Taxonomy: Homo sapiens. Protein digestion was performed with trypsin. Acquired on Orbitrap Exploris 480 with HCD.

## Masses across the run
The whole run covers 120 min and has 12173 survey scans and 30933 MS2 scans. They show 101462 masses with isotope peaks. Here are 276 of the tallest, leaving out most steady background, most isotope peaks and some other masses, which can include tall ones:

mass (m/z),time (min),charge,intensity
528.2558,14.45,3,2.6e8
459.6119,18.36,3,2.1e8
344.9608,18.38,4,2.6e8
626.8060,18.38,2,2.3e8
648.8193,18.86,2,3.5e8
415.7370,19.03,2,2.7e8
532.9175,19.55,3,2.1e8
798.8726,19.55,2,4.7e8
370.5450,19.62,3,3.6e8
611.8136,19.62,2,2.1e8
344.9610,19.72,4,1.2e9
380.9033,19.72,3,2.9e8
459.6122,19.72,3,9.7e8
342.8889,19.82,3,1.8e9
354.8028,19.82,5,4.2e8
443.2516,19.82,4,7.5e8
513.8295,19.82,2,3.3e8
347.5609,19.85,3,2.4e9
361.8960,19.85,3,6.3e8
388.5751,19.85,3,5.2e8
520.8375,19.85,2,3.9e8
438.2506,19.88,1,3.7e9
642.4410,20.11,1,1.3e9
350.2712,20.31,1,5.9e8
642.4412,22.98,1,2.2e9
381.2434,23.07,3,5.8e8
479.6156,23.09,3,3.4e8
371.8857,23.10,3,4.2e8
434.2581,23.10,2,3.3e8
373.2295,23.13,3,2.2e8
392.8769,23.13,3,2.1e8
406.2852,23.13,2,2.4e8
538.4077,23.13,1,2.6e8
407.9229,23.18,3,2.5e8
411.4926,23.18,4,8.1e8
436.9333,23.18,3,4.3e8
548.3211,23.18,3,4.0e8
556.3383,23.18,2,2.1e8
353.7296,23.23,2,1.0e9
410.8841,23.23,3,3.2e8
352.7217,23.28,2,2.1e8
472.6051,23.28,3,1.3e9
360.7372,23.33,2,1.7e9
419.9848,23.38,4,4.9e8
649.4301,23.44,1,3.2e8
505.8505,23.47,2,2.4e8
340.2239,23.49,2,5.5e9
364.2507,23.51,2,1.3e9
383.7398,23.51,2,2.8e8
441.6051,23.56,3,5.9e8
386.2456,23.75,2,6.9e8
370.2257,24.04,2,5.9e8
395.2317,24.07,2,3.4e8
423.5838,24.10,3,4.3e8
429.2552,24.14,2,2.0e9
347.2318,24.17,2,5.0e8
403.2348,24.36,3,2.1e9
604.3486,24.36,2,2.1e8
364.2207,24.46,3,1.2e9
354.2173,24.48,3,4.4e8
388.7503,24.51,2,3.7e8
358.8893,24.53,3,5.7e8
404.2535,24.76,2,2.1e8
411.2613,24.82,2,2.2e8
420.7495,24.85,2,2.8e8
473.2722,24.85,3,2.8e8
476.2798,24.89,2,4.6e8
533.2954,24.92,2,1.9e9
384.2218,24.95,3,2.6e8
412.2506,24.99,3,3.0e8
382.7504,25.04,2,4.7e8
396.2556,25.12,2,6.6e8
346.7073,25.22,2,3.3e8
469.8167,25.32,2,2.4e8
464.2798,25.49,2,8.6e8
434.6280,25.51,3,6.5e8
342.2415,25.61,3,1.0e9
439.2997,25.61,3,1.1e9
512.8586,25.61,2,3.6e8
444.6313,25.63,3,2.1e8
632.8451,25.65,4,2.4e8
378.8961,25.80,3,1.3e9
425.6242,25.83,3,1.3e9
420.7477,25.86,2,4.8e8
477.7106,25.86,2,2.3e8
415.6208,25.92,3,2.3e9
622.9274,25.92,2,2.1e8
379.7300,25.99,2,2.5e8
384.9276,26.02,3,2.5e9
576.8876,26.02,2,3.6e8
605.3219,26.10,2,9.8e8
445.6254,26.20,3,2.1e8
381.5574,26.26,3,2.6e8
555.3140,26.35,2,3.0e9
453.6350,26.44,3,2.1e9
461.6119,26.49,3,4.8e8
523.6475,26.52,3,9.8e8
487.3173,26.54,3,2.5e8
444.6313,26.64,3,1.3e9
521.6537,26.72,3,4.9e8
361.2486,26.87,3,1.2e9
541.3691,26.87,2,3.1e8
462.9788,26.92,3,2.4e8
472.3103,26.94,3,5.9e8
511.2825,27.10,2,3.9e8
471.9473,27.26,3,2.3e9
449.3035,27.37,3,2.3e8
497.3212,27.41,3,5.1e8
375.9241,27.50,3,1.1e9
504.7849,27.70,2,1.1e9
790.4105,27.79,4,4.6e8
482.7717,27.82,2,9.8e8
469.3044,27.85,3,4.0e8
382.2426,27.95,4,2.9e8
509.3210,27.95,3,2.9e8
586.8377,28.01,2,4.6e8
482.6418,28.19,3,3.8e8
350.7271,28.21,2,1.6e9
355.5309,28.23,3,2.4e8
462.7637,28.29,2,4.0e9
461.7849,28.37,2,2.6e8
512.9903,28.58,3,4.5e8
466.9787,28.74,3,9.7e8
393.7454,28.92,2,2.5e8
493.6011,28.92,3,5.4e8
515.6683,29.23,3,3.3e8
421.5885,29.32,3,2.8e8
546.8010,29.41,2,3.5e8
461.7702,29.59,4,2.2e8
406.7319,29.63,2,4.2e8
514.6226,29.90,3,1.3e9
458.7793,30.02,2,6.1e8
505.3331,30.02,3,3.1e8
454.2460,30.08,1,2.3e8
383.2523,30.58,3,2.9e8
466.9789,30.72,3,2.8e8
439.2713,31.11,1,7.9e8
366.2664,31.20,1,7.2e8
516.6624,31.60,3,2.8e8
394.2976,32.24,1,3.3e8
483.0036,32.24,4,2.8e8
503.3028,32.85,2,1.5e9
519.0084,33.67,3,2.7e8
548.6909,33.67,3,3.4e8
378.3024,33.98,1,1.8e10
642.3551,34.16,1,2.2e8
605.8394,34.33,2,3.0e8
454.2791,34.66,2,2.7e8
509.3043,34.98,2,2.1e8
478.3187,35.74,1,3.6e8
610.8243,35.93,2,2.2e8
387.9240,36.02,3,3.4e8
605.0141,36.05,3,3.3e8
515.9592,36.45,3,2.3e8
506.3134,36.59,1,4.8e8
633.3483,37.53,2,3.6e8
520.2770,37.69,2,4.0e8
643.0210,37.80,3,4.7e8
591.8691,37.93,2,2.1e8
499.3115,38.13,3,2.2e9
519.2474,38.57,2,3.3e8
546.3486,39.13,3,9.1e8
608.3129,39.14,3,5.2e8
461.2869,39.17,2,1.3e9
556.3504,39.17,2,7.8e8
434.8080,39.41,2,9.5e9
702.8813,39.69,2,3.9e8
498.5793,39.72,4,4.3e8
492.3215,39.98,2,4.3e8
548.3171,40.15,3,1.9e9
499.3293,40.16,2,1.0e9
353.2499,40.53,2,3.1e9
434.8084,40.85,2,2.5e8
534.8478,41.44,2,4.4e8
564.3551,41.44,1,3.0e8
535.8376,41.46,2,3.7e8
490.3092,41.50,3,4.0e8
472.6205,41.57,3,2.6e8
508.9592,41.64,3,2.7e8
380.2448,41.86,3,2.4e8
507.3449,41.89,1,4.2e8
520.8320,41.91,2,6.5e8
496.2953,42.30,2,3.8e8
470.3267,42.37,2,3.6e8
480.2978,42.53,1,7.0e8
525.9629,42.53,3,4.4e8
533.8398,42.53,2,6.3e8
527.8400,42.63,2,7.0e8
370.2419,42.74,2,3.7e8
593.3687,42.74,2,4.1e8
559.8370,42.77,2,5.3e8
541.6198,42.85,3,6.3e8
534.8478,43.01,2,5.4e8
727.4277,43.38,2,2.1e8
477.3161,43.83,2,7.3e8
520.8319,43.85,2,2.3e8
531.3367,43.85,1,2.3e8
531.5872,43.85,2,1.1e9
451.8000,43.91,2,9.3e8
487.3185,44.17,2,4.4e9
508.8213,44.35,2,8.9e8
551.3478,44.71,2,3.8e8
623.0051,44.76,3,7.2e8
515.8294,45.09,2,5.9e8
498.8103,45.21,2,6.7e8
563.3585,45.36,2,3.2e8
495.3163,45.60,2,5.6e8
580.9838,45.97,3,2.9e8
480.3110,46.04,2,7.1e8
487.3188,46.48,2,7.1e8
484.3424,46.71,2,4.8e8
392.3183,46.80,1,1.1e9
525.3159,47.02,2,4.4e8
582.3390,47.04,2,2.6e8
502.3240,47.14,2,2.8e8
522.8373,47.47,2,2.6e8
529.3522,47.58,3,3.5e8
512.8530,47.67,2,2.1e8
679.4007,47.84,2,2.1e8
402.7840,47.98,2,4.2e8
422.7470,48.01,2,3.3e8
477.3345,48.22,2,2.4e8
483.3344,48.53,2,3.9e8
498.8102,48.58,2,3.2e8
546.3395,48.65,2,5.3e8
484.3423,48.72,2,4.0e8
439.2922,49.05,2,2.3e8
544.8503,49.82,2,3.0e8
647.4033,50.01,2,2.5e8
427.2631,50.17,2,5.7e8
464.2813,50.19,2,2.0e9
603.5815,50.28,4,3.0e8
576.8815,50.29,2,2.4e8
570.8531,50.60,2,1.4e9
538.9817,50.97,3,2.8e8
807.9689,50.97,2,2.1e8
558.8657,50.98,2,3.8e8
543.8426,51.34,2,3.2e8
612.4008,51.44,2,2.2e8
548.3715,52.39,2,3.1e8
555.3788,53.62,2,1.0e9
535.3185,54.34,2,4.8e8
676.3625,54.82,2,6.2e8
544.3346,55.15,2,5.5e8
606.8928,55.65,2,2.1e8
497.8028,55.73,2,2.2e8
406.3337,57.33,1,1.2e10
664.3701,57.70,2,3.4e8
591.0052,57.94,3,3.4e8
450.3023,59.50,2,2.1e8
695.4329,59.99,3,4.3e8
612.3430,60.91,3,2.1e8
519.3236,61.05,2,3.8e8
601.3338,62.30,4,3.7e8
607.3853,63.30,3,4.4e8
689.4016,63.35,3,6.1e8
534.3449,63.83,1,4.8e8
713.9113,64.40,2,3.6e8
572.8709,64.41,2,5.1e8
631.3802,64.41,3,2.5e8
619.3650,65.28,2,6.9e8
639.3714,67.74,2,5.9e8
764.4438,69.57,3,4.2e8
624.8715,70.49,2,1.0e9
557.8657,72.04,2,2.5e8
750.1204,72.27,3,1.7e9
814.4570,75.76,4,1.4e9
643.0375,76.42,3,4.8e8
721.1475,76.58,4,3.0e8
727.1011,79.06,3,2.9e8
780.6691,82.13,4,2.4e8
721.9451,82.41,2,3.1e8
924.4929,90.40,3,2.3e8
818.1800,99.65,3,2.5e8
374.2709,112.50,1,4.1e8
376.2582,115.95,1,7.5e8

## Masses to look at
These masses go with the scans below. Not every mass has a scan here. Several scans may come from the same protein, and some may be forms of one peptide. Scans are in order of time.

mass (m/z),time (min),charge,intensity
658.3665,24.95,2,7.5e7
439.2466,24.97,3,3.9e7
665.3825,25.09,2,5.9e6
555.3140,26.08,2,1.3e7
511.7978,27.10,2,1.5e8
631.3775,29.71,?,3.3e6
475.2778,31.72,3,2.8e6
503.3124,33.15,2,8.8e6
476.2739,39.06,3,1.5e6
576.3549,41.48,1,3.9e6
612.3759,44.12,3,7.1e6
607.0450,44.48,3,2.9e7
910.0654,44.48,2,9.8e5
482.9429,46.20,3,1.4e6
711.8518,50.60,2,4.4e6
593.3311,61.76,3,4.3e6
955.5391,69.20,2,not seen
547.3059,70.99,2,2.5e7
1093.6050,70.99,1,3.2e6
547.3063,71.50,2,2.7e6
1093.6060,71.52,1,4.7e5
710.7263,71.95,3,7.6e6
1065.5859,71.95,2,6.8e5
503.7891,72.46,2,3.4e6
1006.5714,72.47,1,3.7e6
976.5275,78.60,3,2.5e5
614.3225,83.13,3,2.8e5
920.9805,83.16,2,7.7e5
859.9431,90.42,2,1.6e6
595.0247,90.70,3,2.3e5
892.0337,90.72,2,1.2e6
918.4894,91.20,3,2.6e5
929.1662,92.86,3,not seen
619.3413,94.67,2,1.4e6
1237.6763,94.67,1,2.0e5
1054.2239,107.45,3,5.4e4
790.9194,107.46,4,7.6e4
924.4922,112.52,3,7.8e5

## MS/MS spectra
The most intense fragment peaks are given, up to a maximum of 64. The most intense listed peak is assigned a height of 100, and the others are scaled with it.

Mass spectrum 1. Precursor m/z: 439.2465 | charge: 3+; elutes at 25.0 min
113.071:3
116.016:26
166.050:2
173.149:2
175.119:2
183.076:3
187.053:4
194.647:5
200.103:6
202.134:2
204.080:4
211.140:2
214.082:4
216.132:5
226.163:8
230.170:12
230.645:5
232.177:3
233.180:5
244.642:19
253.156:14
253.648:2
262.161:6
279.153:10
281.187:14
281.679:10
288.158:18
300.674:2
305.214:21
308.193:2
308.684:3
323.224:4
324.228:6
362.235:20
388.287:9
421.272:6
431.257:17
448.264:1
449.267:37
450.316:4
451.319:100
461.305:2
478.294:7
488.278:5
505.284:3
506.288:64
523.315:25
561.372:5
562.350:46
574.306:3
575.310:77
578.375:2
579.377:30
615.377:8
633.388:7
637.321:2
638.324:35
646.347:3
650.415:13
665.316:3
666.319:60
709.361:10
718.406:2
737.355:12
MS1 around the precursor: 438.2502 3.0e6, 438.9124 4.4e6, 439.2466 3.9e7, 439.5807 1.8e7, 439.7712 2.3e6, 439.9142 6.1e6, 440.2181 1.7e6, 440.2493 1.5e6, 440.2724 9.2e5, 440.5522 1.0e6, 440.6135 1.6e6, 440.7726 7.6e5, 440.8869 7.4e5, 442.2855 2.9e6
Fragment ions:
451.32,y1 +K[TMTpro]
226.16,y1²⁺
579.38,y2 +Q
650.42,y3 +A
362.24,b1 +[TMTpro]-G
449.27,b2 +S
506.29,b3 +G
666.32,b4 +C[Carbamidomethyl]
737.36,b5 +A
562.35,y2-NH3
281.68,y2-NH3²⁺
633.39,y3-NH3
431.26,b2-H2O
488.28,b3-H2O
421.27,a2
478.29,a3
638.32,a4
709.36,a5
200.10,internal AQ
305.21,cleaved tag
ID: [TMTpro]-GSGC[Carbamidomethyl]AQK[TMTpro]
Probability: 99%
Could also be: none

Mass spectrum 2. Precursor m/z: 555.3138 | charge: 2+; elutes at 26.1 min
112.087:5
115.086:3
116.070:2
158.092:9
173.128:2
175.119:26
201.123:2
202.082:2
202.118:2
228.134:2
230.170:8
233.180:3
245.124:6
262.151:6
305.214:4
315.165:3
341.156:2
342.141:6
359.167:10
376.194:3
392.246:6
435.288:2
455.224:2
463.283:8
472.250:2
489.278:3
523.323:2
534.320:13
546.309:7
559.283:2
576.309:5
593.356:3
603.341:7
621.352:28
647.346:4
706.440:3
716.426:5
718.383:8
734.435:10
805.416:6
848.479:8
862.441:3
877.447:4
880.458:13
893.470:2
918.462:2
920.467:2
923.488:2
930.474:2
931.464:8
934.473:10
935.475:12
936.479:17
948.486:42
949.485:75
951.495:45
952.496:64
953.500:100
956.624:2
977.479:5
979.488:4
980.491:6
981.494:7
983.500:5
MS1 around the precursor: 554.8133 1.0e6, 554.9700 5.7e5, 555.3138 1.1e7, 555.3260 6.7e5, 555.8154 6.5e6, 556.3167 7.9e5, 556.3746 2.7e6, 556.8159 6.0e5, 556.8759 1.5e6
Fragment ions:
175.12,y1 +R
262.15,y2 +S
376.19,y3 +N
489.28,y4 +L
576.31,y5 +S
647.35,y6 +A
718.38,y7 +A
392.25,b1 +[TMTpro]-S
463.28,b2 +A
534.32,b3 +A
621.35,b4 +S
734.44,b5 +L
848.48,b6 +N
158.09,y1-NH3
245.12,y2-NH3
359.17,y3-NH3
472.25,y4-NH3
559.28,y5-NH3
603.34,b4-H2O
716.43,b5-H2O
435.29,a2
593.36,a4
706.44,a5
546.31,precursor-H2O²⁺
315.17,internal SLN
112.09,immonium R-NH3
305.21,cleaved tag
ID: [TMTpro]-SAASLNSR
Probability: 99%
Could also be: none

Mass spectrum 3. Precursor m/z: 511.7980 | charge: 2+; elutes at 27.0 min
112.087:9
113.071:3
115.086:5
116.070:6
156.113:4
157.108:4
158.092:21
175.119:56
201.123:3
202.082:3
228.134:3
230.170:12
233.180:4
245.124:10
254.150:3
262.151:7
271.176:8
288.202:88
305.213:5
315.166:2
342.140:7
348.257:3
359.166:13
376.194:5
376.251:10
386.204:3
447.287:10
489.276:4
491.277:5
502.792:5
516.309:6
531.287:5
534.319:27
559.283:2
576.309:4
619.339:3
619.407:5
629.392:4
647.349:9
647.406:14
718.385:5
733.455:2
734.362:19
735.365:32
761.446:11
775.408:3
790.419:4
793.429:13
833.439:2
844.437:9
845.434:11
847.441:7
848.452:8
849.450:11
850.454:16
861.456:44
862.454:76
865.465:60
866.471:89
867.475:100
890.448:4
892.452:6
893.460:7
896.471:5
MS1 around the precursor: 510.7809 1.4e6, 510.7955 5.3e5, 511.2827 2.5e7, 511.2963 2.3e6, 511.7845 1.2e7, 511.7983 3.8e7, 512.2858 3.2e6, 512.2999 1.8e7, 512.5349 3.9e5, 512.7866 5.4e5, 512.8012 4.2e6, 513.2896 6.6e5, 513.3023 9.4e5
Compared with scan 2, this peptide measures about 87.03 Da lighter. Recurring here: that scan's y1, y2, y3, y4, y5 and y6. Shifted by that mass: that scan's b2 to 376.25 (b1 here), b3 to 447.29 (b2 here), b4 to 534.32 (b3 here), b5 to 647.41 (b4 here), b6 to 761.45 (b5 here).
Fragment ions:
175.12,y1 +R
262.15,y2 +S
376.19,y3 +N
489.28,y4 +L
576.31,y5 +S
647.35,y6 +A
376.25,b1 +[TMTpro]-A
447.29,b2 +A
534.32,b3 +S
647.41,b4 +L
761.45,b5 +N
157.11,y1-H2O
158.09,y1-NH3
245.12,y2-NH3
359.17,y3-NH3
559.28,y5-NH3
516.31,b3-H2O
629.39,b4-H2O
348.26,a1
619.41,a4
733.46,a5
502.79,precursor-H2O²⁺
315.17,internal SLN
386.20,internal ASLN
112.09,immonium R-NH3
305.21,cleaved tag
ID: [TMTpro]-AASLNSR
Probability: 99%
Could also be: none

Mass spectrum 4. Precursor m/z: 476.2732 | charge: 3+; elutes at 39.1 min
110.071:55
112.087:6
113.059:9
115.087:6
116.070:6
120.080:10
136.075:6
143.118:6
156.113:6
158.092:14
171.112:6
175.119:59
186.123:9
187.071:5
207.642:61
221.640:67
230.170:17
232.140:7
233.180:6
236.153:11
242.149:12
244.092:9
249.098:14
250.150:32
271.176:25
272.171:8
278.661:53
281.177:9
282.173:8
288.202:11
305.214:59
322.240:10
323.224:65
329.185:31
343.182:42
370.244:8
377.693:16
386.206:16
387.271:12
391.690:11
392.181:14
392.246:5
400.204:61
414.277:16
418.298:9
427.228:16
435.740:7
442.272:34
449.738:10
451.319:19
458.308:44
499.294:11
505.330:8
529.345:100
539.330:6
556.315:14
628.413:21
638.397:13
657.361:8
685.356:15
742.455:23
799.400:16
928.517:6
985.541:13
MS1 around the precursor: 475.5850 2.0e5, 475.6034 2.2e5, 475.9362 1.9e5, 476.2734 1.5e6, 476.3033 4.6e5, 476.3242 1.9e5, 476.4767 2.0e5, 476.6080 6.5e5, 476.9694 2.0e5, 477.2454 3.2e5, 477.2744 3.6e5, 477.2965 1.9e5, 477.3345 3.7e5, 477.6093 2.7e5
Fragment ions:
175.12,y1 +R
288.20,y2 +L
387.27,y3 +V
458.31,y4 +A
529.35,y5 +A
628.41,y6 +V
742.46,y7 +N
928.52,y9 +GE
985.54,y10 +G
329.19,y10³⁺
442.27,b1 +[TMTpro]-H
221.64,b1²⁺
499.29,b2 +G
250.15,b2²⁺
556.32,b3 +G
278.66,b3²⁺
685.36,b4 +E
343.18,b4²⁺
799.40,b5 +N
400.20,b5²⁺
449.74,b6²⁺ +V
158.09,y1-NH3
271.18,y2-NH3
370.24,y3-NH3
391.69,b5-NH3²⁺
414.28,a1
657.36,a4
143.12,internal VA-CO
171.11,internal VA
187.07,internal GE
242.15,internal VAA
244.09,internal EN
110.07,immonium H
112.09,immonium R-NH3
305.21,cleaved tag
ID: [TMTpro]-HGGENVAAVLR
Probability: 99%
Could also be: none

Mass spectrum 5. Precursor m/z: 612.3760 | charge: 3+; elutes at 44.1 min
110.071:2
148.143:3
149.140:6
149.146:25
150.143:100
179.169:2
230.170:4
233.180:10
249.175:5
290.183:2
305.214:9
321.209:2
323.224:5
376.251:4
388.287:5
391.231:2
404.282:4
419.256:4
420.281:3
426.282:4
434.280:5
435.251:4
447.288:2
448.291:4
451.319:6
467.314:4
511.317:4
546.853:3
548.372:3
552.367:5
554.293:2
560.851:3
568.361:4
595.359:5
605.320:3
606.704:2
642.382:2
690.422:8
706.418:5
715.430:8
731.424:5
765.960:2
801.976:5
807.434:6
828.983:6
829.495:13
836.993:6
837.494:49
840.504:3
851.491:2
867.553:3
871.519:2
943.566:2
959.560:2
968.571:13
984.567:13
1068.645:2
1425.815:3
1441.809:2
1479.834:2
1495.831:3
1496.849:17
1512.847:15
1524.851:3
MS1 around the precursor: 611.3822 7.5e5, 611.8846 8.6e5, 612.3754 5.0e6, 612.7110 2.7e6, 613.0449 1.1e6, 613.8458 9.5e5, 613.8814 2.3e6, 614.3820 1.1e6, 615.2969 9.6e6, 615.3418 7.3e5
Fragment ions: -
ID: none found

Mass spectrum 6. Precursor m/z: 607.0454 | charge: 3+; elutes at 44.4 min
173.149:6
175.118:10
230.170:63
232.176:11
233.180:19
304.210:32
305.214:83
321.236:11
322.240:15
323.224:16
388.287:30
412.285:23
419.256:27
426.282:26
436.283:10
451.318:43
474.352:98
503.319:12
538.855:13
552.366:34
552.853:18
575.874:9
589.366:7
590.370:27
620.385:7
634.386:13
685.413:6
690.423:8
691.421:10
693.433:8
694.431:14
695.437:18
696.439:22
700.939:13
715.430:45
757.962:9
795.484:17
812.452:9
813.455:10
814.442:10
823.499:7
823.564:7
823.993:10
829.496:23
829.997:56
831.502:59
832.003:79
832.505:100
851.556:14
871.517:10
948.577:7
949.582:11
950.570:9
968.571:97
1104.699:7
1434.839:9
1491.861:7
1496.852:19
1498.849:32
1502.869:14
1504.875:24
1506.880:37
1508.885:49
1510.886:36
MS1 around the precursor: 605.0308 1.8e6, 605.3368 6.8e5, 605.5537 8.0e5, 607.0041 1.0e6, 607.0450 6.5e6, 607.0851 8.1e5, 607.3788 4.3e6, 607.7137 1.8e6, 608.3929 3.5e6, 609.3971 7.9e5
Fragment ions:
451.32,y1 +K[TMTpro]
552.37,y2 +T
715.43,y3 +Y
871.52,y5 +GV
968.57,y6 +P
700.94,y7²⁺ +K[TMTpro]
419.26,b1 +[TMTpro]-N
851.56,b2 +K[TMTpro]
426.28,b2²⁺
503.32,b4²⁺ +PG
1104.70,b5 +V
552.85,b5²⁺
634.39,b6²⁺ +Y
823.56,a2
305.21,cleaved tag
ID: [TMTpro]-NK[TMTpro]PGVYTK[TMTpro]
Probability: 99%
Could also be: none

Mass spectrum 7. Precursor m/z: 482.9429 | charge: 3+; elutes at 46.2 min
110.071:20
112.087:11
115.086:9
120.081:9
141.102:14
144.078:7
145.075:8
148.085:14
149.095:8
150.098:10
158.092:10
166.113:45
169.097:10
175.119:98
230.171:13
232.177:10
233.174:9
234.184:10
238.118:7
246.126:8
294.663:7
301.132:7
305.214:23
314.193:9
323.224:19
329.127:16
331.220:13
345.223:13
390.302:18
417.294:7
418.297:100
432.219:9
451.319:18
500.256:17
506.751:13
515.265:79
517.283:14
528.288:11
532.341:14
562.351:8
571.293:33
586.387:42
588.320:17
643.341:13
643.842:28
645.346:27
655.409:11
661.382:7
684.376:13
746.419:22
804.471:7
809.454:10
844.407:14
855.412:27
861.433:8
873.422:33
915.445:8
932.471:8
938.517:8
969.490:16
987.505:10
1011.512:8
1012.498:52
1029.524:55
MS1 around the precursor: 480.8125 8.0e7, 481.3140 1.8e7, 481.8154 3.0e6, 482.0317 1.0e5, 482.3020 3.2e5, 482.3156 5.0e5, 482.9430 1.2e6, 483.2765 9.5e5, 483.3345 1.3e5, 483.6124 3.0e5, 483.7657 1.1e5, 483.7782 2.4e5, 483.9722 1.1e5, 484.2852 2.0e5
Fragment ions:
175.12,y1 +R
331.22,y2 +R
166.11,y2²⁺
517.28,y4 +GE
588.32,y5 +A
294.66,y5²⁺
861.43,y7 +C[Carbamidomethyl]I
932.47,y8 +A
1029.52,y9 +P
515.27,y9²⁺
418.30,b1 +[TMTpro]-I
586.39,b3 +PA
746.42,b4 +C[Carbamidomethyl]
158.09,y1-NH3
314.19,y2-NH3
500.26,y4-NH3
571.29,y5-NH3
684.38,y6-NH3
844.41,y7-NH3
915.45,y8-NH3
1011.51,y9-H2O
1012.50,y9-NH3
506.75,y9-NH3²⁺
390.30,a1
141.10,internal PA-CO
169.10,internal PA
329.13,internal PAC[Carbamidomethyl]
112.09,immonium R-NH3
305.21,cleaved tag
ID: [TMTpro]-IPAC[Carbamidomethyl]IAGERR
Probability: 99%
Could also be: none

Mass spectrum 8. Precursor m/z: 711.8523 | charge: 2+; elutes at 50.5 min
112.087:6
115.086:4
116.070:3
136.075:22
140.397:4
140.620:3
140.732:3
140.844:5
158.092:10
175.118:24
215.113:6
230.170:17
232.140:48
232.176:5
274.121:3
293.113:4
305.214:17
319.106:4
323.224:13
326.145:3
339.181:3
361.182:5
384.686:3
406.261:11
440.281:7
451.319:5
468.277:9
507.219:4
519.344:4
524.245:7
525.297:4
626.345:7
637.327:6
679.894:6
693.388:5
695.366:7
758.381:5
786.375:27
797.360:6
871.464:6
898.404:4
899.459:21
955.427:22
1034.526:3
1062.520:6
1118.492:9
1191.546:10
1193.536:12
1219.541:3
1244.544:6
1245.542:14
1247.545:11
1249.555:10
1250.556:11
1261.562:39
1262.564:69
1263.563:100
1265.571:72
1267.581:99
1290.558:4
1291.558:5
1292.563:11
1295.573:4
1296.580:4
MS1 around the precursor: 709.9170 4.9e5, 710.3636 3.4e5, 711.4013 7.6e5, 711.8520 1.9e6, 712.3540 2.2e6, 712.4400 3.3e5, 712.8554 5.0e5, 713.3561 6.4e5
Fragment ions:
175.12,y1 +R
232.14,y2 +G
361.18,y3 +Q[Deamidated]
524.25,y4 +Y
637.33,y5 +I
797.36,y6 +C[Carbamidomethyl]
898.40,y7 +T
955.43,y8 +G
468.28,b1 +[TMTpro]-Y
525.30,b2 +G
626.35,b3 +T
786.38,b4 +C[Carbamidomethyl]
899.46,b5 +I
1062.52,b6 +Y
158.09,y1-NH3
215.11,y2-NH3
507.22,y4-NH3
440.28,a1
758.38,a4
871.46,a5
1034.53,a6
319.11,internal GTC[Carbamidomethyl]
112.09,immonium R-NH3
136.08,immonium Y
305.21,cleaved tag
ID: [TMTpro]-YGTC[Carbamidomethyl]IYQ[Deamidated]GR
Probability: 99%
Could also be: none

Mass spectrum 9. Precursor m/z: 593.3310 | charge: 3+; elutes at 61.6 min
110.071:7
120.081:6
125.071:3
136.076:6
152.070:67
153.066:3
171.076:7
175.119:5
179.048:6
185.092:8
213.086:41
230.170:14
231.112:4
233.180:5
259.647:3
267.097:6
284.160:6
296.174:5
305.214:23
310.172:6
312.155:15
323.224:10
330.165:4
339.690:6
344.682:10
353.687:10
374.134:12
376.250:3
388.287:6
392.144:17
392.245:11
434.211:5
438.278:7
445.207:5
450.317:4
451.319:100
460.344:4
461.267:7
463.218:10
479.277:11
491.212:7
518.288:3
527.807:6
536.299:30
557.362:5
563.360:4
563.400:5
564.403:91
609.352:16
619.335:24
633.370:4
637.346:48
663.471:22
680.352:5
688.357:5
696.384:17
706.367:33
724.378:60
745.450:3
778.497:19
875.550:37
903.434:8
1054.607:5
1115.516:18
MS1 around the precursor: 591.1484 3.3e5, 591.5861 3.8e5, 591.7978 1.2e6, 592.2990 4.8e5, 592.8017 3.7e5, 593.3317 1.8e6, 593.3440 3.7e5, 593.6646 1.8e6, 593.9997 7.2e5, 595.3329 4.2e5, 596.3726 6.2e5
Fragment ions: -
ID: not identified

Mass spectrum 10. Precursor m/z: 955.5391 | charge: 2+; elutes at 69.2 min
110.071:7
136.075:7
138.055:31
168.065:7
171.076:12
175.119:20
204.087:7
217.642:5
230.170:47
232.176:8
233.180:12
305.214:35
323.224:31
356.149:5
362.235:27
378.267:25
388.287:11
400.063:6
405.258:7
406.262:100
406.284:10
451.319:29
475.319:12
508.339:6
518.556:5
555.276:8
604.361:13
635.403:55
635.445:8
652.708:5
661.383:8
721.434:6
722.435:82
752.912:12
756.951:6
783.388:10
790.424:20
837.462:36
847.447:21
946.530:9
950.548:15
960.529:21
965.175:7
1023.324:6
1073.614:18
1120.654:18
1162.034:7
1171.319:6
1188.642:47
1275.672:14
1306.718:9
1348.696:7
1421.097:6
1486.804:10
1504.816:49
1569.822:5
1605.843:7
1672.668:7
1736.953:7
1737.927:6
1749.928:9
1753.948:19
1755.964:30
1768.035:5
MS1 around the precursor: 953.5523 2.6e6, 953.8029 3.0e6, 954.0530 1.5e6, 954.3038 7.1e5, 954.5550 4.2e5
Fragment ions:
451.32,y1 +K[TMTpro]
635.40,y3 +PS
722.44,y4 +S
837.46,y5 +D
950.55,y6 +L
1120.65,y8 +GL
1306.72,y10 +GE
1504.82,y12 +PT
752.91,y12²⁺
406.26,b1 +[TMTpro]-T
604.36,b3 +PT
661.38,b4 +G
790.42,b5 +E
847.45,b6 +G
960.53,b7 +L
1073.61,b8 +L
1188.64,b9 +D
1275.67,b10 +S
1486.80,y12-H2O
378.27,a1
475.32,a2
946.53,precursor-H2O²⁺
555.28,internal PTGEGL
305.21,cleaved tag
ID: [TMTpro]-TPTGEGLLDSPSK[TMTpro]
Probability: 99%
Could also be: none

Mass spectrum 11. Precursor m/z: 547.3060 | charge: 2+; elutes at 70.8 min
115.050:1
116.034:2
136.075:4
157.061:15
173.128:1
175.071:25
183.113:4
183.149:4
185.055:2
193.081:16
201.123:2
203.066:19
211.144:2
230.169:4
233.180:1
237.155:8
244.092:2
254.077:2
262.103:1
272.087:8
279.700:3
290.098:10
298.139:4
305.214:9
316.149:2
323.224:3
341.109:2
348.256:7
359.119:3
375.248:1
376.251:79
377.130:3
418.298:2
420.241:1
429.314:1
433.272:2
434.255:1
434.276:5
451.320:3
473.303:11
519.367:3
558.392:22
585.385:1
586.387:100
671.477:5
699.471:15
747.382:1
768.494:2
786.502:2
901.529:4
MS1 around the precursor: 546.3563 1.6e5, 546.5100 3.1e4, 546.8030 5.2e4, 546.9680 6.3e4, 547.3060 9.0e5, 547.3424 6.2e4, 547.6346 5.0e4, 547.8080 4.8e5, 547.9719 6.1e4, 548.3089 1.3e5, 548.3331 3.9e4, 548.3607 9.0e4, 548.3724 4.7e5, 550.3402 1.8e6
Fragment ions:
193.08,y2 +SS
376.25,b1 +[TMTpro]-A
473.30,b2 +P
586.39,b3 +I
699.47,b4 +L
786.50,b5 +S
901.53,b6 +D
175.07,y2-H2O
290.10,y3-H2O
377.13,y4-H2O
768.49,b5-H2O
348.26,a1
558.39,a3
671.48,a4
173.13,internal LS-CO
183.11,internal LS-H2O
183.15,internal PI-CO
185.06,internal SD-H2O
201.12,internal LS
203.07,internal SD
211.14,internal PI
298.14,internal LSD-H2O
316.15,internal LSD
305.21,cleaved tag
ID: [TMTpro]-APILSDSS
Probability: 99%
Could also be: none

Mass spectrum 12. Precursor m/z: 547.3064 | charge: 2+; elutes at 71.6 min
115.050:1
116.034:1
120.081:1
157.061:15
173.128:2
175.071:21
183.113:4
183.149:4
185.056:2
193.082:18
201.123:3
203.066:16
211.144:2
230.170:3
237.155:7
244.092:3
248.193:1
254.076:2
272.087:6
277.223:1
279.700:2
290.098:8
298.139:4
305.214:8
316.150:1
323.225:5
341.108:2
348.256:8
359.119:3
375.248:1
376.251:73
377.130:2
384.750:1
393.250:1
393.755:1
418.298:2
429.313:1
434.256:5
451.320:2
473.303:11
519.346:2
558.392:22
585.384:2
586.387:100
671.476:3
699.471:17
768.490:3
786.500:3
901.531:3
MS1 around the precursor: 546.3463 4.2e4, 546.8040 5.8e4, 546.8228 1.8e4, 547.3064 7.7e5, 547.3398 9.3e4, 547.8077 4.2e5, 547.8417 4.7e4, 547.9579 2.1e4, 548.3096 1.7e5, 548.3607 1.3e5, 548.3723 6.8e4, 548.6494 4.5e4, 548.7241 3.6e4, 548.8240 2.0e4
Same precursor as scan 11. Shared peaks include that scan's b1, b2, b3, b4, b5, b6 and y2.
Fragment ions:
193.08,y2 +SS
376.25,b1 +[TMTpro]-A
473.30,b2 +P
586.39,b3 +I
699.47,b4 +L
786.50,b5 +S
901.53,b6 +D
175.07,y2-H2O
290.10,y3-H2O
377.13,y4-H2O
768.49,b5-H2O
348.26,a1
558.39,a3
671.48,a4
173.13,internal LS-CO
183.11,internal LS-H2O
183.15,internal PI-CO
185.06,internal SD-H2O
201.12,internal LS
203.07,internal SD
211.14,internal PI
298.14,internal LSD-H2O
316.15,internal LSD
305.21,cleaved tag
ID: [TMTpro]-APILSDSS
Probability: 99%
Could also be: none

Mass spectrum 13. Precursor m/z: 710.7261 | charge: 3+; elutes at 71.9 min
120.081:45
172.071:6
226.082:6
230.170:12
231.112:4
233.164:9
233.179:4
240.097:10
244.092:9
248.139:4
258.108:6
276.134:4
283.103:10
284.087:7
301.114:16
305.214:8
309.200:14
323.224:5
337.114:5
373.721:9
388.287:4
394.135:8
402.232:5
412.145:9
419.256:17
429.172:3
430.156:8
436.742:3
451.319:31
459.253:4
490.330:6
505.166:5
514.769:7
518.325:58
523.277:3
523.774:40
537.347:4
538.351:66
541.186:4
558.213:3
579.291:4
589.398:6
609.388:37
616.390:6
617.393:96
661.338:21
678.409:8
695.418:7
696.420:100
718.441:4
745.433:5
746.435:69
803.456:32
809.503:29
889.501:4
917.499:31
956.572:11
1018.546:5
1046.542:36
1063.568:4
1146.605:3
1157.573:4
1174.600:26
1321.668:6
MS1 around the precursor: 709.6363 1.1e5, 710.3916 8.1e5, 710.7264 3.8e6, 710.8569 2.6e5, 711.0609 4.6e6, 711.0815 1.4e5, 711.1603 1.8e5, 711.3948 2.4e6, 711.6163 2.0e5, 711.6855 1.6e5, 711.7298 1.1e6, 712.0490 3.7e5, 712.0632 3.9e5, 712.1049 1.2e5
Fragment ions:
451.32,y1 +K[TMTpro]
538.35,y2 +S
609.39,y3 +A
696.42,y4 +S
809.50,y5 +I
956.57,y6 +F
419.26,b1 +[TMTpro]-N
518.33,b2 +V
617.39,b3 +V
746.44,b4 +E
803.46,b5 +G
917.50,b6 +N
1046.54,b7 +E
1174.60,b8 +Q
1321.67,b9 +F
678.41,y4-H2O
1157.57,b8-NH3
490.33,a2
589.40,a3
718.44,a4
889.50,a6
1018.55,a7
1146.61,a8
172.07,internal GN
226.08,internal NE-H2O
240.10,internal EQ-H2O
244.09,internal NE
248.14,internal QF-CO
258.11,internal EQ
276.13,internal QF
283.10,internal EGN-H2O
301.11,internal EGN
429.17,internal GNEQ
430.16,internal EGNE
120.08,immonium F
305.21,cleaved tag
ID: [TMTpro]-NVVEGNEQFISASK[TMTpro]
Probability: 99%
Could also be: none

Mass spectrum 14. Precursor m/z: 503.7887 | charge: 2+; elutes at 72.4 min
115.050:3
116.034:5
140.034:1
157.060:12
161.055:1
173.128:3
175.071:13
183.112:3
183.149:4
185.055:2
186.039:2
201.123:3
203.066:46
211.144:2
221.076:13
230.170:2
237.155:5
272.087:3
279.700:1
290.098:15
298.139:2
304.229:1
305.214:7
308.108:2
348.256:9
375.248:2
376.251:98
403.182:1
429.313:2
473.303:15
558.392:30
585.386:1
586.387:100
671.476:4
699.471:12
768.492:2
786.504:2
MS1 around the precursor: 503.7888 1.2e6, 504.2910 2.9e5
Compared with scan 11, the neutral mass is about 87.03 Da lighter. Recurring here: scan 11's b1, b2, b3, b4 and b5.
Fragment ions:
221.08,y2 +DS
308.11,y3 +S
376.25,b1 +[TMTpro]-A
473.30,b2 +P
586.39,b3 +I
699.47,b4 +L
786.50,b5 +S
203.07,y2-H2O
290.10,y3-H2O
403.18,y4-H2O
768.49,b5-H2O
348.26,a1
558.39,a3
671.48,a4
173.13,internal LS-CO
183.11,internal LS-H2O
183.15,internal PI-CO
201.12,internal LS
211.14,internal PI
305.21,cleaved tag
ID: [TMTpro]-APILSDS
Probability: 95%
Could also be: none

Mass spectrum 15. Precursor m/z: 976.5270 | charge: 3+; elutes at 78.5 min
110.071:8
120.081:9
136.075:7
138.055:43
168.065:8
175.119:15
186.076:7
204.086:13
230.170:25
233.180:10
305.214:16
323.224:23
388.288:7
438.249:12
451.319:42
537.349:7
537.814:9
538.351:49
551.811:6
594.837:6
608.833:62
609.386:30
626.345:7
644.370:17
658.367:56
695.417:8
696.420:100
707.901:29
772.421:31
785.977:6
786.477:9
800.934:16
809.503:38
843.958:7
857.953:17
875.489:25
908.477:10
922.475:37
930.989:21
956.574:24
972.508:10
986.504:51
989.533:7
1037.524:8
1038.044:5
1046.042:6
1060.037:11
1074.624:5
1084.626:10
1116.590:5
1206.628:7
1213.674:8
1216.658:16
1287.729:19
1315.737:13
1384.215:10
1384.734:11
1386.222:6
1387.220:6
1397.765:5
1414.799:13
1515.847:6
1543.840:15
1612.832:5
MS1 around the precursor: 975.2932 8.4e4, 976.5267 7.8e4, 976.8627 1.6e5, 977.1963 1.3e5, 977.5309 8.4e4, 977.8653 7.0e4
Against scan 13, this peptide measures about 797.40 Da heavier. The peaks in common include that scan's y1, y2, y3, y4, y5 and y6. Shifted by that mass: scan 13's b1 to 1216.66 (b8 here), b2 to 1315.74 (b9 here), b3 to 1414.80 (b10 here), b4 to 1543.84 (b11 here).
Fragment ions:
451.32,y1 +K[TMTpro]
538.35,y2 +S
609.39,y3 +A
696.42,y4 +S
809.50,y5 +I
956.57,y6 +F
1084.63,y7 +Q
1213.67,y8 +E
1384.73,y10 +GN
875.49,b5
438.25,b5²⁺
989.53,b6 +N
551.81,b7²⁺ +I
1216.66,b8 +N
608.83,b8²⁺
1315.74,b9 +V
658.37,b9²⁺
1414.80,b10 +V
707.90,b10²⁺
1543.84,b11 +E
772.42,b11²⁺
800.93,b12²⁺ +G
857.95,b13²⁺ +N
922.48,b14²⁺ +E
986.50,b15²⁺ +Q
1060.04,b16²⁺ +F
1116.59,b17²⁺ +I
972.51,b6-NH3
1397.77,b10-NH3
1287.73,a9
1515.85,a11
120.08,immonium F
305.21,cleaved tag
ID: [TMTpro]-RLGEDNINVVEGNEQFISASK[TMTpro]
Probability: 99%
Could also be: none

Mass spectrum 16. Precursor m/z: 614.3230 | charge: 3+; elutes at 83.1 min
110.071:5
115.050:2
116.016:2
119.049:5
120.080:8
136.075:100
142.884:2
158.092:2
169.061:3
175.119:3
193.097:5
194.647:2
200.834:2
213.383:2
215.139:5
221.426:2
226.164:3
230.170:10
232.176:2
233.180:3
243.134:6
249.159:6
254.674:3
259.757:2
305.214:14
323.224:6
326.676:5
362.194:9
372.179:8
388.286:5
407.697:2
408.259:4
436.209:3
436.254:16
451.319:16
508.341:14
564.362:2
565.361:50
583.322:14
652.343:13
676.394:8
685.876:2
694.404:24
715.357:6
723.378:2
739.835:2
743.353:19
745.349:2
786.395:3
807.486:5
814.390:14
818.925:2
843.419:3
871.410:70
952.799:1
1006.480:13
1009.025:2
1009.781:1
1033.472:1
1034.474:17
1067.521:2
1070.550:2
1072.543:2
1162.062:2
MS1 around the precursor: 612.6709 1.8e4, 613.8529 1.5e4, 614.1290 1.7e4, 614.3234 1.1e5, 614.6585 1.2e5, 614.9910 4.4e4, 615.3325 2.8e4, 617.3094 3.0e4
Fragment ions:
451.32,y1 +K[TMTpro]
226.16,y1²⁺
508.34,y2 +G
254.67,y2²⁺
565.36,y3 +G
694.40,y4 +E
807.49,y5 +L
436.25,b1 +[TMTpro]-M
583.32,b2 +F
743.35,b3 +C[Carbamidomethyl]
814.39,b4 +A
871.41,b5 +G
1034.47,b6 +Y
676.39,y4-H2O
408.26,a1
715.36,a3
786.40,a4
843.42,a5
1006.48,a6
115.05,internal GG
215.14,internal LE-CO
243.13,internal LE
120.08,immonium F
136.08,immonium Y
305.21,cleaved tag
ID: [TMTpro]-MFC[Carbamidomethyl]AGYLEGGK[TMTpro]
Probability: 99%
Could also be: none

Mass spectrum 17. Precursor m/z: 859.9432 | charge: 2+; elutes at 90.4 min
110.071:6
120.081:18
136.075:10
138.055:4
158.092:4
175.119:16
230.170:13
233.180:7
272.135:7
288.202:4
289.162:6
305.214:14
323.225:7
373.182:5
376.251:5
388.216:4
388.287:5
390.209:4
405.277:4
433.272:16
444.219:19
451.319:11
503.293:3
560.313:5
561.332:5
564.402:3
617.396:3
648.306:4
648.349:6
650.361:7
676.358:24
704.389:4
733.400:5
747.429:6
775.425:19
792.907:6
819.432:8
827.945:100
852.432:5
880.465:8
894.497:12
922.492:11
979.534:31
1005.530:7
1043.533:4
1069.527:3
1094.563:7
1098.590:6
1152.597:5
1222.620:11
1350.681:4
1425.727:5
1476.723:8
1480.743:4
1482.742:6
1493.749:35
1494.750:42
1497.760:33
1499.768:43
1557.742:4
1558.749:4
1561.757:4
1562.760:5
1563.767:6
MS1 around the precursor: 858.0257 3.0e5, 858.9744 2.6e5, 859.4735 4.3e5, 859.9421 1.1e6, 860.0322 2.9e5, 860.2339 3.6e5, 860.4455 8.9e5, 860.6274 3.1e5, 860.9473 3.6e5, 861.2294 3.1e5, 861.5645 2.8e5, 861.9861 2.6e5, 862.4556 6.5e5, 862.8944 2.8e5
Fragment ions:
175.12,y1 +R
289.16,y2 +N
390.21,y3 +T
503.29,y4 +L
650.36,y5 +F
1043.53,y8 +VFM[Oxidation]
433.27,b1 +[TMTpro]-Q
561.33,b2 +Q
676.36,b3 +D
775.43,b4 +V
922.49,b5 +F
1069.53,b6 +M[Oxidation]
158.09,y1-NH3
272.14,y2-NH3
373.18,y3-NH3
733.40,y6-CH4SO
880.47,y7-CH4SO
979.53,y8-CH4SO
1094.56,y9-CH4SO
1222.62,y10-CH4SO
1005.53,b6-CH4SO
1152.60,b7-CH4SO
405.28,a1
747.43,a4
894.50,a5
827.95,precursor-CH4SO²⁺
120.08,immonium F
305.21,cleaved tag
ID: [TMTpro]-QQDVFM[Oxidation]FLTNR
Probability: 99%
Could also be: none

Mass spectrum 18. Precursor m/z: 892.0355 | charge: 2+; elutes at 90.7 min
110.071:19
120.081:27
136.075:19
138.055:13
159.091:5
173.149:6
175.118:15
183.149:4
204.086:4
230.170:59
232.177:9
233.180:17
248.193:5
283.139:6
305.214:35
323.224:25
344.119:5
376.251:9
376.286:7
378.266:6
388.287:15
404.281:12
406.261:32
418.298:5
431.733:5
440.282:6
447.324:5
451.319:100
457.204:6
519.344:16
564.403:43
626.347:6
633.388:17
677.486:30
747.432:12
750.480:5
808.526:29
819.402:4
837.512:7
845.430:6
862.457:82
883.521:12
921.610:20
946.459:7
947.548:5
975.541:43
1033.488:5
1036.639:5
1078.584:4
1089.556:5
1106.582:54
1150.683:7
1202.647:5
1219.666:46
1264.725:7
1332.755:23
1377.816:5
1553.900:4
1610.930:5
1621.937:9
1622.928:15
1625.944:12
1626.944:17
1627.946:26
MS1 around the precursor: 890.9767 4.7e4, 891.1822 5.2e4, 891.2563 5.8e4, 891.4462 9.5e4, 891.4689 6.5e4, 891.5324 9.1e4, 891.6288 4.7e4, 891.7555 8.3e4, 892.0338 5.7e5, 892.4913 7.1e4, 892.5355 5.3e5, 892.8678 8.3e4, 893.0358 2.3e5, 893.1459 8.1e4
Fragment ions:
451.32,y1 +K[TMTpro]
564.40,y2 +I
677.49,y3 +L
808.53,y4 +M
921.61,y5 +I
1036.64,y6 +D
1150.68,y7 +N
1264.73,y8 +N
1377.82,y9 +L
406.26,b1 +[TMTpro]-T
519.34,b2 +L
633.39,b3 +N
747.43,b4 +N
862.46,b5 +D
975.54,b6 +I
1106.58,b7 +M
1219.67,b8 +L
1332.76,b9 +I
845.43,b5-NH3
1089.56,b7-NH3
1202.65,b8-NH3
378.27,a1
947.55,a6
1078.58,a7
883.52,precursor-NH3²⁺
344.12,internal NND
457.20,internal LNND
305.21,cleaved tag
ID: [TMTpro]-TLNNDIMLIK[TMTpro]
Probability: 99%
Could also be: none

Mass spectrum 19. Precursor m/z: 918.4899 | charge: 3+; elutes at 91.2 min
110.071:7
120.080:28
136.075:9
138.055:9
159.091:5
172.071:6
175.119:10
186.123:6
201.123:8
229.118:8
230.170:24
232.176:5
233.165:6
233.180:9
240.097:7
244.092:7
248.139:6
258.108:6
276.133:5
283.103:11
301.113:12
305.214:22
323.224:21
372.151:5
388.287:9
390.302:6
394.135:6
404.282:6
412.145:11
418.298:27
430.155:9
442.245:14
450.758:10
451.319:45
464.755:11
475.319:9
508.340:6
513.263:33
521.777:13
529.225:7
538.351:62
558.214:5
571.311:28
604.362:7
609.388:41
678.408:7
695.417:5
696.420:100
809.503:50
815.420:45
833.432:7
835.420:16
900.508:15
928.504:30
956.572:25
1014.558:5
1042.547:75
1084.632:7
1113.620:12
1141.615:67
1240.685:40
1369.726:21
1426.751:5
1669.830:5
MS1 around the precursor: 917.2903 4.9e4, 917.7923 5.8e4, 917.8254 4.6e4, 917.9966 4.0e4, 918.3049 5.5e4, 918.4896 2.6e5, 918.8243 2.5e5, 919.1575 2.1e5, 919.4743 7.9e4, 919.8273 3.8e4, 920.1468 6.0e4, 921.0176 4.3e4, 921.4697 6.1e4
Compared with scan 15, the neutral mass is about 174.11 Da lighter. The peaks in common include scan 15's y1, y2, y3, y4, y5, y6 and y7. Shifted by that mass: scan 15's b6 to 815.42 (b5 here), b8 to 1042.55 (b7 here), b9 to 1141.62 (b8 here), b10 to 1240.69 (b9 here), b11 to 1369.73 (b10 here).
Fragment ions:
451.32,y1 +K[TMTpro]
538.35,y2 +S
609.39,y3 +A
696.42,y4 +S
809.50,y5 +I
956.57,y6 +F
1084.63,y7 +Q
418.30,b1 +[TMTpro]-L
475.32,b2 +G
604.36,b3 +E
815.42,b5 +D[Dehydrated]N
928.50,b6 +I
1042.55,b7 +N
1141.62,b8 +V
1240.69,b9 +V
1369.73,b10 +E
1426.75,b11 +G
1669.83,b13 +NE
678.41,y4-H2O
390.30,a1
900.51,a6
1014.56,a7
1113.62,a8
172.07,internal GN
201.12,internal IS
229.12,internal VE
240.10,internal EQ-H2O
244.09,internal NE
248.14,internal QF-CO
258.11,internal EQ
276.13,internal QF
283.10,internal EGN-H2O
301.11,internal EGN
372.15,internal NEQ
430.16,internal EGNE
120.08,immonium F
305.21,cleaved tag
ID: [TMTpro]-LGED[Dehydrated]NINVVEGNEQFISASK[TMTpro]
Probability: 85%
Could also be: none

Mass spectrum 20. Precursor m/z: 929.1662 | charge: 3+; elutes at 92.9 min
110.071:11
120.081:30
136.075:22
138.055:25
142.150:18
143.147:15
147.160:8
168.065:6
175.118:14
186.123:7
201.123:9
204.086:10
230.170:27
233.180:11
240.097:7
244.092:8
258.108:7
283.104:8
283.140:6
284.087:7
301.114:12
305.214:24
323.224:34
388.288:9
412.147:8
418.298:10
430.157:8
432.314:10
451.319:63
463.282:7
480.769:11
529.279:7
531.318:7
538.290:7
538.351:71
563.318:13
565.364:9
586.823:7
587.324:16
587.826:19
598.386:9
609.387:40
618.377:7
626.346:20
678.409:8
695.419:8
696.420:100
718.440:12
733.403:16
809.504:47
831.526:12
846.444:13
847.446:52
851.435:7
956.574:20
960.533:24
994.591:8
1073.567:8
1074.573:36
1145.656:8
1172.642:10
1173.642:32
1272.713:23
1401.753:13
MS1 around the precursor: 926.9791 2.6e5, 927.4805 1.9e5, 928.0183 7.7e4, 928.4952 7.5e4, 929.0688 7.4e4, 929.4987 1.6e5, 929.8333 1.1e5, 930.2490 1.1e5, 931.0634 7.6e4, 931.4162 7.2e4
Relative to scan 19, this peptide measures about 32.03 Da heavier. Shared peaks include that scan's b1, y1, y2, y3, y4, y5 and y6. Moved by the same mass: that scan's b5 to 847.45, b6 to 960.53, b7 to 1074.57, b8 to 1173.64, b9 to 1272.71.
Fragment ions:
451.32,y1 +K[TMTpro]
538.35,y2 +S
609.39,y3 +A
696.42,y4 +S
809.50,y5 +I
956.57,y6 +F
418.30,b1 +[TMTpro]-L
618.38,b3 +GE[Methyl]
733.40,b4 +D
847.45,b5 +N
960.53,b6 +I
1074.57,b7 +N
1173.64,b8 +V
1272.71,b9 +V
1401.75,b10 +E
678.41,y4-H2O
201.12,internal IS
240.10,internal EQ-H2O
244.09,internal NE
258.11,internal EQ
283.10,internal EGN-H2O
301.11,internal EGN
430.16,internal GE[Methyl]DN
120.08,immonium F
305.21,cleaved tag
ID: [TMTpro]-LGE[Methyl]DNINVVEGNEQFISASK[TMTpro]
Probability: 85%
Could also be: none

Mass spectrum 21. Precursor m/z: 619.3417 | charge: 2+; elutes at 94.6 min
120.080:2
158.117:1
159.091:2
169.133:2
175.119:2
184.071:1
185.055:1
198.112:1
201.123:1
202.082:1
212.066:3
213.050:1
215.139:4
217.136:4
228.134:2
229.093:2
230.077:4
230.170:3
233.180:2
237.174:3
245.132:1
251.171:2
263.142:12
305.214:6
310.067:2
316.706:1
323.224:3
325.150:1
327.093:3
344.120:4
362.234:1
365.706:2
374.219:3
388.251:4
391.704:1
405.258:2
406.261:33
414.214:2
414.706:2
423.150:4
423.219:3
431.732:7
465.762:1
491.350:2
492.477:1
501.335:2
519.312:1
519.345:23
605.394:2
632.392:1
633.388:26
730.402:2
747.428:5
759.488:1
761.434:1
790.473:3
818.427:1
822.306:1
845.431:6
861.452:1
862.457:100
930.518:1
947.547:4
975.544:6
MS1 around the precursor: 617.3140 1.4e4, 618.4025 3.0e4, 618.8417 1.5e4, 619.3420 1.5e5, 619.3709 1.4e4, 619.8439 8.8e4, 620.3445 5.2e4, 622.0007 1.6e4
Against scan 18, the neutral mass is about 545.39 Da lighter. The peaks in common include that scan's b1, b2, b3, b4, b5 and b6. Moved by the same mass: that scan's y4 to 263.14 (y2 here).
Fragment ions:
263.14,y2 +ML
406.26,b1 +[TMTpro]-T
519.35,b2 +L
633.39,b3 +N
747.43,b4 +N
862.46,b5 +D
975.54,b6 +I
245.13,y2-H2O
501.34,b2-H2O
730.40,b4-NH3
845.43,b5-NH3
491.35,a2
605.39,a3
947.55,a6
202.08,internal ND-CO
228.13,internal LN
229.09,internal NN
230.08,internal ND
344.12,internal NND
305.21,cleaved tag
ID: [TMTpro]-TLNNDIML
Probability: 99%
Could also be: none

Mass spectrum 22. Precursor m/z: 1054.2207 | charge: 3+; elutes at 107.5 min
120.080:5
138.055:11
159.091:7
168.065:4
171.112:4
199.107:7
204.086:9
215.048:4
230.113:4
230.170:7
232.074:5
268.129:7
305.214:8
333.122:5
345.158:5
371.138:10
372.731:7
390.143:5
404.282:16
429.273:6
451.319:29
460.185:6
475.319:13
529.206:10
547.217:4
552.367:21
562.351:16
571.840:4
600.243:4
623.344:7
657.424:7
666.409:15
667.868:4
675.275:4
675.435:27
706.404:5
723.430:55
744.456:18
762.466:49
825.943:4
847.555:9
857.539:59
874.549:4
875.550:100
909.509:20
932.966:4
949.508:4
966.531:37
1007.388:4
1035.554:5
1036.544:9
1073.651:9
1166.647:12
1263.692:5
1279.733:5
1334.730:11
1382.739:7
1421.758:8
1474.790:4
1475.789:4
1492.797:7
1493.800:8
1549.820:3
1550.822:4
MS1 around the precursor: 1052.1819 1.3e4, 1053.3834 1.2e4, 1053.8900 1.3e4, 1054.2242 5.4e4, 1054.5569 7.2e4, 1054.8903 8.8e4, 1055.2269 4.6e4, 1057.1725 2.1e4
Fragment ions:
451.32,y1 +K[TMTpro]
552.37,y2 +T
666.41,y3 +N
723.43,y4 +G
909.51,y5 +W
966.53,y6 +G
1166.65,y8 +IS
1279.73,y9 +L
1382.74,y10 +C
404.28,b1 +[TMTpro]-V
475.32,b2 +A
562.35,b3 +S
675.44,b4 +I
762.47,b5 +S
875.55,b6 +L
1073.65,b8 +PT
1263.69,b10 +SC
1334.73,b11 +A
1421.76,b12 +S
1492.80,b13 +A
1549.82,b14 +G
706.40,y4-NH3
1035.55,y7-H2O
1036.54,y7-NH3
657.42,b4-H2O
744.46,b5-H2O
857.54,b6-H2O
1474.79,b13-H2O
847.56,a6
171.11,internal PT-CO
199.11,internal PT
230.11,internal TQ
232.07,internal QC
333.12,internal TQC
345.16,internal QCL
390.14,internal GTQC
460.19,internal PTSCA
547.22,internal PTSCAS
159.09,immonium W
305.21,cleaved tag
1475.79,b13-H2O 13C
1493.80,b13 13C
1550.82,b14 13C
ID: [TMTpro]-VASISLPTSCASAGTQCLISGWGNTK[TMTpro]
Probability: 99%
Could also be: none

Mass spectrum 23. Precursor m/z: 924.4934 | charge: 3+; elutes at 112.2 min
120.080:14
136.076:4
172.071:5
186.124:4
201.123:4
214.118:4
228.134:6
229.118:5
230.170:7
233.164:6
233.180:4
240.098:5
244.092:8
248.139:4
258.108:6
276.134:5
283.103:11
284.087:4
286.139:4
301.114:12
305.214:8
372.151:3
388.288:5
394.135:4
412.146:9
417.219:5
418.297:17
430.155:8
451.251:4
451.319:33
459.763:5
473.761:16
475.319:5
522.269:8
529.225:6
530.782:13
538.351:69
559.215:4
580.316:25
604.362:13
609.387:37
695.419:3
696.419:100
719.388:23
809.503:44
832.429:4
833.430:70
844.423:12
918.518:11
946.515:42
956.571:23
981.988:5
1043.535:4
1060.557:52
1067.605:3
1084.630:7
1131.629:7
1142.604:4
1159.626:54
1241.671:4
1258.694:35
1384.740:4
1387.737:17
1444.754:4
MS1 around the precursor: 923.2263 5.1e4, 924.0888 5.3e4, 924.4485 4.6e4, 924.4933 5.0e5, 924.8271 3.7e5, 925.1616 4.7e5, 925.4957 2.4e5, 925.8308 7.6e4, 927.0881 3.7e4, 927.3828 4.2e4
Against scan 20, the neutral mass is about 14.02 Da lighter. The peaks in common include scan 20's b1, y1, y2, y3, y4, y5 and y6. Moved by the same mass: that scan's b3 to 604.36, b4 to 719.39, b5 to 833.43, b6 to 946.52, b7 to 1060.56.
Fragment ions:
451.32,y1 +K[TMTpro]
538.35,y2 +S
609.39,y3 +A
696.42,y4 +S
809.50,y5 +I
956.57,y6 +F
1084.63,y7 +Q
1384.74,y10 +GNE
418.30,b1 +[TMTpro]-L
475.32,b2 +G
604.36,b3 +E
719.39,b4 +D
833.43,b5 +N
946.52,b6 +I
1060.56,b7 +N
1159.63,b8 +V
1258.69,b9 +V
1387.74,b10 +E
1444.75,b11 +G
1067.61,y7-NH3
1043.54,b7-NH3
1142.60,b8-NH3
1241.67,b9-NH3
918.52,a6
1131.63,a8
172.07,internal GN
186.12,internal NV-CO
201.12,internal IS
214.12,internal NV
228.13,internal NI
229.12,internal VE
240.10,internal EQ-H2O
244.09,internal NE
248.14,internal QF-CO
258.11,internal EQ
276.13,internal QF
283.10,internal EGN-H2O
286.14,internal VEG
301.11,internal EGN
372.15,internal NEQ
430.16,internal EGNE
120.08,immonium F
305.21,cleaved tag
ID: [TMTpro]-LGEDNINVVEGNEQFISASK[TMTpro]
Probability: 99%
Could also be: none

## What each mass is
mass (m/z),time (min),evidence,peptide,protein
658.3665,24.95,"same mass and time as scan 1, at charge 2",[TMTpro]-GSGC[Carbamidomethyl]AQK[TMTpro],"PRSS1 of Bos taurus, a contaminant"
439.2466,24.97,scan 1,[TMTpro]-GSGC[Carbamidomethyl]AQK[TMTpro],"PRSS1 of Bos taurus, a contaminant"
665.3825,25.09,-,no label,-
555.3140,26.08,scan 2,[TMTpro]-SAASLNSR,"PRSS1 of Bos taurus, a contaminant"
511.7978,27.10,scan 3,[TMTpro]-AASLNSR,"PRSS1 of Bos taurus, a contaminant"
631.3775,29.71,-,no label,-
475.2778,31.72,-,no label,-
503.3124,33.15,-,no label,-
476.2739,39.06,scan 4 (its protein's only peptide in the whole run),[TMTpro]-HGGENVAAVLR,ILVBL (rests on one peptide)
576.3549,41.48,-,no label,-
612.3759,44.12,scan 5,no label,-
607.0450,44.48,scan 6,[TMTpro]-NK[TMTpro]PGVYTK[TMTpro],"PRSS1 of Bos taurus (or a close relative), a contaminant"
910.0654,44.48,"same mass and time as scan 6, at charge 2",[TMTpro]-NK[TMTpro]PGVYTK[TMTpro],"PRSS1 of Bos taurus (or a close relative), a contaminant"
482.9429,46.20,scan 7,[TMTpro]-IPAC[Carbamidomethyl]IAGERR,DEFA3 (or a close relative)
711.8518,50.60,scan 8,[TMTpro]-YGTC[Carbamidomethyl]IYQ[Deamidated]GR,DEFA3 (or a close relative)
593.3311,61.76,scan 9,no label,-
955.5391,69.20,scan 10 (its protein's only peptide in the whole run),[TMTpro]-TPTGEGLLDSPSK[TMTpro],SVIL (rests on one peptide)
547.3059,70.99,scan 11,[TMTpro]-APILSDSS,"PRSS1 of Bos taurus, a contaminant"
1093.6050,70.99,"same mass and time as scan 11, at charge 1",[TMTpro]-APILSDSS,"PRSS1 of Bos taurus, a contaminant"
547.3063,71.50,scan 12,[TMTpro]-APILSDSS,"PRSS1 of Bos taurus, a contaminant"
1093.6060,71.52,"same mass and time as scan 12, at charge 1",[TMTpro]-APILSDSS,"PRSS1 of Bos taurus, a contaminant"
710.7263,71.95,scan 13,[TMTpro]-NVVEGNEQFISASK[TMTpro],"PRSS1 of Bos taurus, a contaminant"
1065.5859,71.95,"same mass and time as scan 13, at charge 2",[TMTpro]-NVVEGNEQFISASK[TMTpro],"PRSS1 of Bos taurus, a contaminant"
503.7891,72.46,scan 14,[TMTpro]-APILSDS,"PRSS1 of Bos taurus, a contaminant"
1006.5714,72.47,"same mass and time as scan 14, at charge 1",[TMTpro]-APILSDS,"PRSS1 of Bos taurus, a contaminant"
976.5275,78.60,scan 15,[TMTpro]-RLGEDNINVVEGNEQFISASK[TMTpro],"PRSS1 of Bos taurus, a contaminant"
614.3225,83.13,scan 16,[TMTpro]-MFC[Carbamidomethyl]AGYLEGGK[TMTpro],"PRSS1 of Bos taurus, a contaminant"
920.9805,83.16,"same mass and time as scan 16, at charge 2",[TMTpro]-MFC[Carbamidomethyl]AGYLEGGK[TMTpro],"PRSS1 of Bos taurus, a contaminant"
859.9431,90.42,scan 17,[TMTpro]-QQDVFM[Oxidation]FLTNR,PLOD1
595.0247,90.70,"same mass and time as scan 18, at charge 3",[TMTpro]-TLNNDIMLIK[TMTpro],"PRSS1 of Bos taurus, a contaminant"
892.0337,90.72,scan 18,[TMTpro]-TLNNDIMLIK[TMTpro],"PRSS1 of Bos taurus, a contaminant"
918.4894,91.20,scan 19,[TMTpro]-LGED[Dehydrated]NINVVEGNEQFISASK[TMTpro],"PRSS1 of Bos taurus, a contaminant"
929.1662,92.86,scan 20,[TMTpro]-LGE[Methyl]DNINVVEGNEQFISASK[TMTpro],"PRSS1 of Bos taurus, a contaminant"
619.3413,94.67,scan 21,[TMTpro]-TLNNDIML,"PRSS1 of Bos taurus, a contaminant"
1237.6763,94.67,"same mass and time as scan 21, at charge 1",[TMTpro]-TLNNDIML,"PRSS1 of Bos taurus, a contaminant"
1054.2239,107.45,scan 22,[TMTpro]-VASISLPTSCASAGTQCLISGWGNTK[TMTpro],"PRSS1 of Bos taurus, a contaminant"
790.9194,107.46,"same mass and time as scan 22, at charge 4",[TMTpro]-VASISLPTSCASAGTQCLISGWGNTK[TMTpro],"PRSS1 of Bos taurus, a contaminant"
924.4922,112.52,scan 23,[TMTpro]-LGEDNINVVEGNEQFISASK[TMTpro],"PRSS1 of Bos taurus, a contaminant"

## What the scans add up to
- Scans 1, 2, 3, 6, 11, 12, 13, 14, 15, 16, 18, 19, 20, 21, 22 and 23: 13 peptides of Serine protease 1 (PRSS1, P00760, Bos taurus), a common contaminant. These scans cover residues 72-92, 103-112, 115-148, 163-170, 183-193 and 217-231 of its 246 residues. 1 of the peptides could also come from a close relative.
- Scans 7 and 8: 2 peptides of Neutrophil defensin 3 (DEFA3, P59666). These scans cover residues 70-88 of its 94 residues. Each could also come from a close relative.